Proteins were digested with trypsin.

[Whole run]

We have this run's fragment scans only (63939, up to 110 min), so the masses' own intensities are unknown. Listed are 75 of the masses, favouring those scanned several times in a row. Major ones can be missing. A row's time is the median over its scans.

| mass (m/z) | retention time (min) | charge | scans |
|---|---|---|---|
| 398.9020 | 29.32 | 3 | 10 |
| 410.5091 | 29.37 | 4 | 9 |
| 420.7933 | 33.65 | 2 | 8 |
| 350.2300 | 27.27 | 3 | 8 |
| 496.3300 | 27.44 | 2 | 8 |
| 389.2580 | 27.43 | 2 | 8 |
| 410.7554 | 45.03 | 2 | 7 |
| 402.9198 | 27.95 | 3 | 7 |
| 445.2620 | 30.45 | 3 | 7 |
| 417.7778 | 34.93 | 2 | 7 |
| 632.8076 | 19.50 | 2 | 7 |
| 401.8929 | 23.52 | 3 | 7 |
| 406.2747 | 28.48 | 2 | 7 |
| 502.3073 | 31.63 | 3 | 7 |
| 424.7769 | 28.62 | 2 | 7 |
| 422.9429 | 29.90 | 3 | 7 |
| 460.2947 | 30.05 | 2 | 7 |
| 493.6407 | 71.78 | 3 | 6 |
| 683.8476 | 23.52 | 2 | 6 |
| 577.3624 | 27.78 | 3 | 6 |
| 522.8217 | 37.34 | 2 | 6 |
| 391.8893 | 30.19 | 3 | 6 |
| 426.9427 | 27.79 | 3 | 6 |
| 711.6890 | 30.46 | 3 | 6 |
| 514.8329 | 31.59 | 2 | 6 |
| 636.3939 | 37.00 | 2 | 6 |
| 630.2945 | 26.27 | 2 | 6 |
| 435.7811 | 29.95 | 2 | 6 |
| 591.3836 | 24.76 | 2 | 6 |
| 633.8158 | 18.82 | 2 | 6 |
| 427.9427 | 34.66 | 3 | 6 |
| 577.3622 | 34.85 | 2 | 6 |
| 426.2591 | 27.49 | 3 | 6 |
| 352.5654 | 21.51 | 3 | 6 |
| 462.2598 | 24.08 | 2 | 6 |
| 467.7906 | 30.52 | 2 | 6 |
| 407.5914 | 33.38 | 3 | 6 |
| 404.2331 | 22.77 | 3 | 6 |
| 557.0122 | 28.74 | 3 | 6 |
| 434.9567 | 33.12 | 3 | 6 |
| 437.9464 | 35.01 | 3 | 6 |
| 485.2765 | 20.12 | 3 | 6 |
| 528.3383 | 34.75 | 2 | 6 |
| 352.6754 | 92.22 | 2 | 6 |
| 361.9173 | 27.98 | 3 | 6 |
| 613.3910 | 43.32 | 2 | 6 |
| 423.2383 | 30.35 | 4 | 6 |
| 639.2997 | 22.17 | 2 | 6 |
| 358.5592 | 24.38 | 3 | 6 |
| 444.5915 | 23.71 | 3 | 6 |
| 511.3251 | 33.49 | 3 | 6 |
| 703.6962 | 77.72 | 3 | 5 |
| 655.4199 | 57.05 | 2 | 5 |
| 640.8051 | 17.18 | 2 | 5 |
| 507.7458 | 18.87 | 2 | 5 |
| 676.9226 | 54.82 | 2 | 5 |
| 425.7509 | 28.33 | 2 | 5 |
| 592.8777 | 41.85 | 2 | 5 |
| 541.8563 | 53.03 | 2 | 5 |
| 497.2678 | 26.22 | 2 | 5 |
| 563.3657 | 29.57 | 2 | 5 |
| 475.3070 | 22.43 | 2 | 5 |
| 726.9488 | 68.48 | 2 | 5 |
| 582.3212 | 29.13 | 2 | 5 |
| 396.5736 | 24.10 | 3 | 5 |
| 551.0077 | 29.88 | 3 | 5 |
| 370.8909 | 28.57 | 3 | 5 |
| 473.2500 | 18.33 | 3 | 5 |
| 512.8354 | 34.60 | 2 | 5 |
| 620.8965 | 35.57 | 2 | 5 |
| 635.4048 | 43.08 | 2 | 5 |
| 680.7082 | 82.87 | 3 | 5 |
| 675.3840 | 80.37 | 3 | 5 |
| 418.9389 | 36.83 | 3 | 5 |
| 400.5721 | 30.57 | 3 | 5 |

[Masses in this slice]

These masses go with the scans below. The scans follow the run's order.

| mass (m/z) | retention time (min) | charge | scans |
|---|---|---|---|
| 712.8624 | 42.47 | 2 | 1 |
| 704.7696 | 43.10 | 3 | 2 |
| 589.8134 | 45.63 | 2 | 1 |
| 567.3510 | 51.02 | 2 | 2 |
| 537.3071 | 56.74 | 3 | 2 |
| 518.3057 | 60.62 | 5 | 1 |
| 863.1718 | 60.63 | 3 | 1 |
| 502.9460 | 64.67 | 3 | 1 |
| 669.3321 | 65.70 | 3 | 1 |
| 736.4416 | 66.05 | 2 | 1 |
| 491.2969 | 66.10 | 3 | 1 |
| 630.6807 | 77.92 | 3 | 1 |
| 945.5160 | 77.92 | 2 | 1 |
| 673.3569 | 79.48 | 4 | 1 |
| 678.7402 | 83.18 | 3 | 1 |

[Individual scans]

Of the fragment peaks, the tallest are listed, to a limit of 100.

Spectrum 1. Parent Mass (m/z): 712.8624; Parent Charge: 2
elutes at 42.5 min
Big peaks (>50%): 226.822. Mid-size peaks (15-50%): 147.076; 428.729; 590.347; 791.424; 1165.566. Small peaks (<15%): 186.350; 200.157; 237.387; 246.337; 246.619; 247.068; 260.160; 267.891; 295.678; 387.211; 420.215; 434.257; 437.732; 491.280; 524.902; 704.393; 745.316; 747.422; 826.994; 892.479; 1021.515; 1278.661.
Proposed peptides:
  (+304.21)-EGVNSTESGLQ 99%
Identified fragments: y1 (147.076), y2 (260.160), b1 (434.257), b2 (491.280), b3 (590.347), b4 (704.393), b5 (791.424), b6 (892.479), b7 (1021.515), b9 (1165.566), b10 (1278.661)

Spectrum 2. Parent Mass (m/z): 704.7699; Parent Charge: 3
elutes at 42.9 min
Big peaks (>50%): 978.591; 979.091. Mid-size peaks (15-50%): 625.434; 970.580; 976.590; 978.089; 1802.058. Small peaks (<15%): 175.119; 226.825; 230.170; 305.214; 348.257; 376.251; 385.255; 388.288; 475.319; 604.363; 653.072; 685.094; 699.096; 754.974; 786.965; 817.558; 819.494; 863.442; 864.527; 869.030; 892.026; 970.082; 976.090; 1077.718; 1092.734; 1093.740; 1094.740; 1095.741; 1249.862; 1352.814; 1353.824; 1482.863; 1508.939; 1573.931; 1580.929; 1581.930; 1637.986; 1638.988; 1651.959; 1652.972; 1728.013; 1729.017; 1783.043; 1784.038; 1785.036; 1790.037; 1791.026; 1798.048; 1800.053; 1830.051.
Proposed peptides:
  (+304.21)-AVESGDK(+304.21)K(+304.21)PLR 99%
Identified fragments: y1 (175.119), cleaved tag (305.214), a1 (348.257), b1 (376.251), y3 (385.255), b2 (475.319), b3 (604.363), y5^2 (625.434), parent-NH3^3 (699.096), y8^2 (754.974), y4 (817.558), y9^2 (819.494), b6 (863.442), b8^2 (864.527), y10^2 (869.030), y5 (1249.862), y8 (1508.939), y9 (1637.986), y9 isotope (1638.988)

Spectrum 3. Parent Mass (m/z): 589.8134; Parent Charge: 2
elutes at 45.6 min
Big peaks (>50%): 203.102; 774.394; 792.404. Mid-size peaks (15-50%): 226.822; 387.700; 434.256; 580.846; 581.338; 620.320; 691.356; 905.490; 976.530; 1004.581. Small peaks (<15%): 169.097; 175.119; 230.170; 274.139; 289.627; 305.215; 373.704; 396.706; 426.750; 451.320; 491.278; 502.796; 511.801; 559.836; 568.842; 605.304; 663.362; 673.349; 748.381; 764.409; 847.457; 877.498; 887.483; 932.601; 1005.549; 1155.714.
Proposed peptides:
  (+304.21)-EGEATLAPS 99%
Identified fragments: internal AP (169.097), y2 (203.102), y3 (274.139), cleaved tag (305.215), b1 (434.256), b2 (491.278), b3 (620.320), a4 (663.362), b4-H2O (673.349), b4 (691.356), a5 (764.409), b5-H2O (774.394), b5 (792.404), a6 (877.498), b6-H2O (887.483), b6 (905.490), b7 (976.530)

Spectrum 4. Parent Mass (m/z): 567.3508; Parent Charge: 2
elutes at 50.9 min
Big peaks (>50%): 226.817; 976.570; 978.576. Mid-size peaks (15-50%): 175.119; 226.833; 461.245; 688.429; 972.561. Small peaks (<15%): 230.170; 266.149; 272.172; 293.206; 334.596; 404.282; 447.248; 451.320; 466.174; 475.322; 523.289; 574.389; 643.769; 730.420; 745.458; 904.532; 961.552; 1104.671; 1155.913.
Proposed peptides:
  (+304.21)-VAVNISAR 98%
Identified fragments: y1 (175.119), b1 (404.282), b2 (475.322), b3 (574.389), b4 (688.429), y7 (730.420)

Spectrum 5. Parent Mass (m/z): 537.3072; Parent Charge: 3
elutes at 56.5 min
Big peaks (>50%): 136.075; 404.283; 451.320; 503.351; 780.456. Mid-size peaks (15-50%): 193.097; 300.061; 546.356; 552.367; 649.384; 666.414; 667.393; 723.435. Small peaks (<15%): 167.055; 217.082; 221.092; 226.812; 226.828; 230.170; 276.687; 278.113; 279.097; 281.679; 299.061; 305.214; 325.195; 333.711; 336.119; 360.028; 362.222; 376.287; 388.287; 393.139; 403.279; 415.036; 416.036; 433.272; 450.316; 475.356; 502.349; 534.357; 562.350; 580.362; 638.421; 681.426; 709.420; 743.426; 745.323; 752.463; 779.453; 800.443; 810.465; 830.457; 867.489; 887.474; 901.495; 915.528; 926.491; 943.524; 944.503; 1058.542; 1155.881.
Proposed peptides:
  (+304.21)-VVYGGYDTK(+304.21) 99%
Identified fragments: immonium Y (136.075), internal YG-CO (193.097), internal DT (217.082), internal YG (221.092), y2^2 (276.687), internal YGG (278.113), internal YD (279.097), cleaved tag (305.214), y3-H2O^2 (325.195), internal GYD (336.119), a1 (376.287), internal GGYD (393.139), b1 (404.283), y1 (451.320), a2 (475.356), b2 (503.351), y2-H2O (534.357), y2 (552.367), a3 (638.421), y3-H2O (649.384), b3 (666.414), y3 (667.393), b4 (723.435), a5 (752.463), b5 (780.456), y4 (830.457), y5 (887.474), a6 (915.528), y6-H2O (926.491), b6 (943.524), y6 (944.503), b7 (1058.542)

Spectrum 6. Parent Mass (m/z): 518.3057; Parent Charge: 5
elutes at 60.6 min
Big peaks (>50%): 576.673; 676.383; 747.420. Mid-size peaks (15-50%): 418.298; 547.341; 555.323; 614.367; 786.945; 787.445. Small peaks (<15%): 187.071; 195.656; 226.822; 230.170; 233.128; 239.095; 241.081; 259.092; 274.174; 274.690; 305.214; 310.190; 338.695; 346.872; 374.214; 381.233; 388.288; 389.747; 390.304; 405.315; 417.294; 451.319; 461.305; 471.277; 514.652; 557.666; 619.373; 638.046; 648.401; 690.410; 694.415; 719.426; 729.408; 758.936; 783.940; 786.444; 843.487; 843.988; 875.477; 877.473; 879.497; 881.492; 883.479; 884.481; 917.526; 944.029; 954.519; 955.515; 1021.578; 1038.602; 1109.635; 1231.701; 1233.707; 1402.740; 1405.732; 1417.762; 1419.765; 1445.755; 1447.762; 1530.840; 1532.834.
Proposed peptides:
  (+304.21)-IEEALGEK(+304.21)APYNGRK(+304.21) 99%
Identified fragments: internal GE (187.071), internal EE-H2O (241.081), internal EE (259.092), cleaved tag (305.214), y6^3 (346.872), y4-NH3^2 (381.233), y4^2 (389.747), a1 (390.304), b1 (418.298), y1 (451.319), y5^2 (471.277), y8^3 (514.652), b2 (547.341), y7^2 (555.323), y9^3 (557.666), y10^3 (576.673), y11^3 (614.367), internal GEK(+304.21) (619.373), y12^3 (638.046), b3 (676.383), internal GEK(+304.21)A (690.410), a4 (719.426), b4-H2O (729.408), b4 (747.420), b6 (917.526), y6-NH3 (1021.578), y6 (1038.602), y7 (1109.635)

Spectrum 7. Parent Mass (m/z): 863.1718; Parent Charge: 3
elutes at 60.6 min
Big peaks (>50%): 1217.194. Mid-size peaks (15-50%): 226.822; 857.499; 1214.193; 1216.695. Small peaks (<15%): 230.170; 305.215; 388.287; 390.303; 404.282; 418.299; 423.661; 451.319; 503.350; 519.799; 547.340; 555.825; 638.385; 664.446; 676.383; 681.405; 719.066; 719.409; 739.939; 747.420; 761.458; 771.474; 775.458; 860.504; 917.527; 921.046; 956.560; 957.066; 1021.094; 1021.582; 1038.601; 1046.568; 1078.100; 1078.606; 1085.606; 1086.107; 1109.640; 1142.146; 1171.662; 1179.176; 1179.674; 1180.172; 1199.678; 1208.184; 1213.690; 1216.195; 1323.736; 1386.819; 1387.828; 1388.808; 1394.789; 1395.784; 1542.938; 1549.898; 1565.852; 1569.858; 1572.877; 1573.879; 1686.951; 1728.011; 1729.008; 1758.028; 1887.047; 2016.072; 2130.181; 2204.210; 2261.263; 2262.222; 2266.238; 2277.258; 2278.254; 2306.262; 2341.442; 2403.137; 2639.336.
Same neutral mass as scan 6, in a different charge state and at about the same time. Shared peaks include that scan's b1, b2, b3, b4, b6, y1, y6 and y7.
Proposed peptides:
  (+304.21)-IEEALGEK(+304.21)APYNGRK(+304.21) 99%
Identified fragments: cleaved tag (305.215), a1 (390.303), b1 (418.299), y1 (451.319), y6^2 (519.799), b2 (547.340), y3 (664.446), b3 (676.383), b8^2 (739.939), b4 (747.420), y4-NH3 (761.458), y8^2 (771.474), b9^2 (775.458), parent-NH3^3 (857.499), b5 (860.504), b6 (917.527), y11^2 (921.046), y12^2 (956.560), y12^2 isotope (957.066), y13^2 (1021.094), y6-NH3 (1021.582), y6 (1038.601), b7 (1046.568), y14^2 (1085.606), y14^2 isotope (1086.107), y7 (1109.640), b9 (1549.898), y10 (1728.011), y10 isotope (1729.008)

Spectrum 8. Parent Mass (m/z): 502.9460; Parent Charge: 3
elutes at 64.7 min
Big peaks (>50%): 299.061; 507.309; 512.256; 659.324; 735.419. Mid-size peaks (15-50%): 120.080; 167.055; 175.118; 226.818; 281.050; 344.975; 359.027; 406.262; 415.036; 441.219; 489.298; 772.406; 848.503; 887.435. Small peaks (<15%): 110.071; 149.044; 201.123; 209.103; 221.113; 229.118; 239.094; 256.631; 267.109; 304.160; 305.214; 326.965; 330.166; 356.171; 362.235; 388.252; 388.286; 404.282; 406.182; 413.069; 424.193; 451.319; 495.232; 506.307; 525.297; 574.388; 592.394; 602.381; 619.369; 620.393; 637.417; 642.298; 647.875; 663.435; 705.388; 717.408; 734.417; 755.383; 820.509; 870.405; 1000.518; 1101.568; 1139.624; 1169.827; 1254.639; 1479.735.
Proposed peptides:
  (+304.21)-TTLDLFAHER 99%
Identified fragments: immonium H (110.071), immonium F (120.080), y1 (175.118), internal LD-CO (201.123), internal AH (209.103), y3^2 (221.113), internal LD (229.118), y4^2 (256.631), internal HE (267.109), y2 (304.160), cleaved tag (305.214), y5^2 (330.166), internal FAH (356.171), b1 (406.262), y3-NH3 (424.193), y3 (441.219), b2-H2O (489.298), y4-NH3 (495.232), b2 (507.309), y4 (512.256), a3 (592.394), b3-H2O (602.381), b3 (620.393), y5-NH3 (642.298), y5 (659.324), b4-H2O (717.408), b4 (735.419), y6-NH3 (755.383), y6 (772.406), a5 (820.509), b5 (848.503), y7-NH3 (870.405), y7 (887.435), y8 (1000.518), y9 (1101.568)

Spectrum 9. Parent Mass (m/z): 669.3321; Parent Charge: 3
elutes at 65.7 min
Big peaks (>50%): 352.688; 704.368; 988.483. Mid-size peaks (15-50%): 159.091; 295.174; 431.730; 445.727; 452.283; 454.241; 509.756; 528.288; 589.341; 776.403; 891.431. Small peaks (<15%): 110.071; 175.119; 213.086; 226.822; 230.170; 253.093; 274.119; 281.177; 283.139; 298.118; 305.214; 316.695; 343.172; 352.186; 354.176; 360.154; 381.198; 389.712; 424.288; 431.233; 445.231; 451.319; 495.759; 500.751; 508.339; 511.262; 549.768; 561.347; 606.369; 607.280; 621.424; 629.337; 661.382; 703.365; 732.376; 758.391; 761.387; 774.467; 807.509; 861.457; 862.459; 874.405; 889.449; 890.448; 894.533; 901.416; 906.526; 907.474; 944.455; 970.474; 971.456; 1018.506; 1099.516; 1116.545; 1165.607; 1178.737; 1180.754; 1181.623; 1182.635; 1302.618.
Proposed peptides:
  (+304.21)-FHDWQPDFTPANAR 99%
Identified fragments: immonium H (110.071), immonium W (159.091), y1 (175.119), internal PD (213.086), internal HD (253.093), internal PAN (283.139), b2^2 (295.174), cleaved tag (305.214), y3-NH3 (343.172), b3^2 (352.688), internal PANA (354.176), internal PDF (360.154), a1 (424.288), y4 (431.233), b4^2 (445.727), b1 (452.283), b5-H2O^2 (500.751), b5^2 (509.756), y5-NH3 (511.262), y5 (528.288), b6-NH3^2 (549.768), a2 (561.347), b2 (589.341), b7-NH3^2 (607.280), y6 (629.337), b3 (704.368), y7-H2O (758.391), y7 (776.403), y8-NH3 (874.405), b4 (890.448), y8 (891.431), y9-H2O (970.474), y9-NH3 (971.456), y9 (988.483), b5 (1018.506), y10-NH3 (1099.516), y10 (1116.545), y11 (1302.618)

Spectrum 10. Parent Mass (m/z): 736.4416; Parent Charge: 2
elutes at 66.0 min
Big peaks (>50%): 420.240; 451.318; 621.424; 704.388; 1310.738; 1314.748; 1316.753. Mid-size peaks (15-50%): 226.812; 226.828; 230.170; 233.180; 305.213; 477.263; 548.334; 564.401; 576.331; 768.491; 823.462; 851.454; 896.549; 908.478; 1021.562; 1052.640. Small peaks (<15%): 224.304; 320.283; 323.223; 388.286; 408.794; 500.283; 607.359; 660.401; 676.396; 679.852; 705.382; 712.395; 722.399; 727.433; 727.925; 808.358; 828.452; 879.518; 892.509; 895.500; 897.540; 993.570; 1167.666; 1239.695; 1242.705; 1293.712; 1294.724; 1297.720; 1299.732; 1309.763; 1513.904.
Proposed peptides:
  (+304.21)-DGVQFGLK(+304.21) 99%
Identified fragments: cleaved tag (305.213), b1 (420.240), y1 (451.318), b2 (477.263), a3 (548.334), y2 (564.401), b3 (576.331), y3 (621.424), a4 (676.396), b4 (704.388), parent-H2O^2 (727.433), parent-NH3^2 (727.925), y4 (768.491), a5 (823.462), b5 (851.454), y5-NH3 (879.518), y5 (896.549), b6 (908.478), a7 (993.570), b7 (1021.562), y7 (1052.640)

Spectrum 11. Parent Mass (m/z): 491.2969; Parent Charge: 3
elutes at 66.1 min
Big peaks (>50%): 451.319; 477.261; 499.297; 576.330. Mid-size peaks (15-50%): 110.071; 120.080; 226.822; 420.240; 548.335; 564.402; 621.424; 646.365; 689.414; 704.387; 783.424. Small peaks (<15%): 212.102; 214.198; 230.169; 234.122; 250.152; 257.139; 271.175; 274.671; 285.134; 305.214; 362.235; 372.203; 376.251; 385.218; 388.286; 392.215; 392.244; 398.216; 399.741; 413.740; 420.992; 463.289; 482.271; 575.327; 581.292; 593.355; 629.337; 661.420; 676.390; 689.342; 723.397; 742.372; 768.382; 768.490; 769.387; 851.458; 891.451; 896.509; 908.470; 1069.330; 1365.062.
Same neutral mass as scan 10, in a different charge state and at about the same time. The peaks in common include scan 10's b3, b4, b5, b6, y1, y2, y3 and y4.
Proposed peptides:
  (+304.21)-DGVQFGLK(+304.21) 99%
Identified fragments: immonium F (120.080), cleaved tag (305.214), a1 (392.244), b1 (420.240), y1 (451.319), b2 (477.261), a3 (548.335), y2 (564.402), b3 (576.330), y3 (621.424), a4 (676.390), b4 (704.387), y4 (768.490), b5 (851.458), b6-NH3 (891.451), b6 (908.470)
Looks chimeric with: (+304.21)-DGVIHFPNIR, 3+, precursor 491.28. Ions: y4 (499.297), y5 (646.365), b4 (689.414), y6 (783.424), y7 (896.509)

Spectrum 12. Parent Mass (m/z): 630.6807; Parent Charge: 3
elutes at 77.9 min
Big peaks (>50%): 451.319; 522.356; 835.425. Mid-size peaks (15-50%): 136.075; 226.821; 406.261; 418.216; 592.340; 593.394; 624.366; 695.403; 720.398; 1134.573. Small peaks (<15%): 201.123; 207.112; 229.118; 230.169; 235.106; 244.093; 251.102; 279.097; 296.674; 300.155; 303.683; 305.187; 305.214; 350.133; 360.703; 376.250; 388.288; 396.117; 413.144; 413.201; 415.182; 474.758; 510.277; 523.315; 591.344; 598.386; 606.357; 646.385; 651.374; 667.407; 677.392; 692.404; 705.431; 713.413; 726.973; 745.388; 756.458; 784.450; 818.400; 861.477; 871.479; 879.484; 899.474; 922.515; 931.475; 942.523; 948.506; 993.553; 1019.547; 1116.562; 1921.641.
Proposed peptides:
  (+304.21)-TWQDLADYAAK(+304.21) 99%
Identified fragments: immonium Y (136.075), internal DL-CO (201.123), internal YA-CO (207.112), internal DL (229.118), internal YA (235.106), internal QD (244.093), internal DY-CO (251.102), internal DY (279.097), internal DLA (300.155), cleaved tag (305.214), internal ADY (350.133), b1 (406.261), internal DLAD (415.182), y1 (451.319), y2 (522.356), b2 (592.340), y3 (593.394), a3 (692.404), b3 (720.398), y4 (756.458), b4-NH3 (818.400), b4 (835.425), y5 (871.479), b5-NH3 (931.475), y6 (942.523), b5 (948.506), b6 (1019.547), b7-H2O (1116.562), b7 (1134.573)

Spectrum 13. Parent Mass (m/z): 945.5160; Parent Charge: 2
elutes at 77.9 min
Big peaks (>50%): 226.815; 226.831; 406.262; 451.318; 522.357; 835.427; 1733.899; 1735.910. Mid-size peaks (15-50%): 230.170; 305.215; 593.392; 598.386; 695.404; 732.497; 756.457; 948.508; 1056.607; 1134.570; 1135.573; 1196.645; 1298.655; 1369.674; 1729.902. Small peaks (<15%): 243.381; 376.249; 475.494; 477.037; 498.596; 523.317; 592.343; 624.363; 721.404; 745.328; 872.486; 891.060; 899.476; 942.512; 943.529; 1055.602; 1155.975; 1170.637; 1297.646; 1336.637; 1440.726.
Same neutral mass as scan 12, at another charge and at about the same time. Shared peaks include scan 12's b4, b5, b7, y1, y2, y3, y4 and y6.
Proposed peptides:
  (+304.21)-TWQDLADYAAK(+304.21) 99%
Identified fragments: cleaved tag (305.215), b1 (406.262), y1 (451.318), y2 (522.357), b2 (592.343), y3 (593.392), y4 (756.457), b4 (835.427), y6 (942.512), b5 (948.508), y7 (1055.602), y7 isotope (1056.607), b7 (1134.570), b7 isotope (1135.573), y8 (1170.637), b8 (1297.646), b8 isotope (1298.655)

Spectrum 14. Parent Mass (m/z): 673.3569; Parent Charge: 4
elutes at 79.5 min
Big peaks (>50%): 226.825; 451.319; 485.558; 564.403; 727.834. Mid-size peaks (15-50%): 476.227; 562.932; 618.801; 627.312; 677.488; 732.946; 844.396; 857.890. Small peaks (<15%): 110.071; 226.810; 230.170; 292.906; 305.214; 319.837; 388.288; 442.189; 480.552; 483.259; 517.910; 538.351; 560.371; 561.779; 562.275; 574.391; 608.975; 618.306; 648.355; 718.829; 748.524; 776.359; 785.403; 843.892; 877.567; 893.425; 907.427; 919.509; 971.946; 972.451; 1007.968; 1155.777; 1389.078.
Proposed peptides:
  (+304.21)-DLDHAHENW(+31.99)PYVEALLK(+304.21) 90%
Identified fragments: immonium H (110.071), cleaved tag (305.214), y1 (451.319), b9^3 (485.558), b10^3 (517.910), b7^2 (561.779), y2 (564.403), b8^2 (618.801), b3 (648.355), y3 (677.488), b9-H2O^2 (718.829), b9^2 (727.834), y4 (748.524), b10^2 (776.359), b4 (785.403), b11^2 (857.890), y5 (877.567), b12^2 (907.427), b13^2 (971.946), b13^2 isotope (972.451)

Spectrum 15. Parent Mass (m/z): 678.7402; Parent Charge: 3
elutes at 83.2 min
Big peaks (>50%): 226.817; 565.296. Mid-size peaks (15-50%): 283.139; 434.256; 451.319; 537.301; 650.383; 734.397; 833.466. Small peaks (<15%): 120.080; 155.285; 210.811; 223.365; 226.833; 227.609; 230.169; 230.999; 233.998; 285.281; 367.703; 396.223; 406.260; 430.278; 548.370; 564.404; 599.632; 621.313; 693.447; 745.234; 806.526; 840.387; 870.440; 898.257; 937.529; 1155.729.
Proposed peptides:
  (+304.21)-GGSDLVPGQLIELK(+304.21) 99%
Identified fragments: internal PGQ (283.139), internal PGQL (396.223), y1 (451.319), y2 (564.404), b4 (621.313), y3 (693.447), b5 (734.397), y4 (806.526), b6 (833.466)

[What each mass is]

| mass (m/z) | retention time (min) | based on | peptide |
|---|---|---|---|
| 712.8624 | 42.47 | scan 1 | (+304.21)-EGVNSTESGLQ |
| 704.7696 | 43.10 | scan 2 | (+304.21)-AVESGDK(+304.21)K(+304.21)PLR |
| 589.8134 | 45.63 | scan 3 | (+304.21)-EGEATLAPS |
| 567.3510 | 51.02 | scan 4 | (+304.21)-VAVNISAR |
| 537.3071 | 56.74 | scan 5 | (+304.21)-VVYGGYDTK(+304.21) |
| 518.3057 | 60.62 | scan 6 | (+304.21)-IEEALGEK(+304.21)APYNGRK(+304.21) |
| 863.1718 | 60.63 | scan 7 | (+304.21)-IEEALGEK(+304.21)APYNGRK(+304.21) |
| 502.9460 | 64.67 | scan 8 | (+304.21)-TTLDLFAHER |
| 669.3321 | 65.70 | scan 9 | (+304.21)-FHDWQPDFTPANAR |
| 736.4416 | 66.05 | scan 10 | (+304.21)-DGVQFGLK(+304.21) |
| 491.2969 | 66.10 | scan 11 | (+304.21)-DGVQFGLK(+304.21) |
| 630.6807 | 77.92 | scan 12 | (+304.21)-TWQDLADYAAK(+304.21) |
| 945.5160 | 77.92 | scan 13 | (+304.21)-TWQDLADYAAK(+304.21) |
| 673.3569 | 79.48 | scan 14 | (+304.21)-DLDHAHENW(+31.99)PYVEALLK(+304.21) |
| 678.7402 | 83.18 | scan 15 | (+304.21)-GGSDLVPGQLIELK(+304.21) |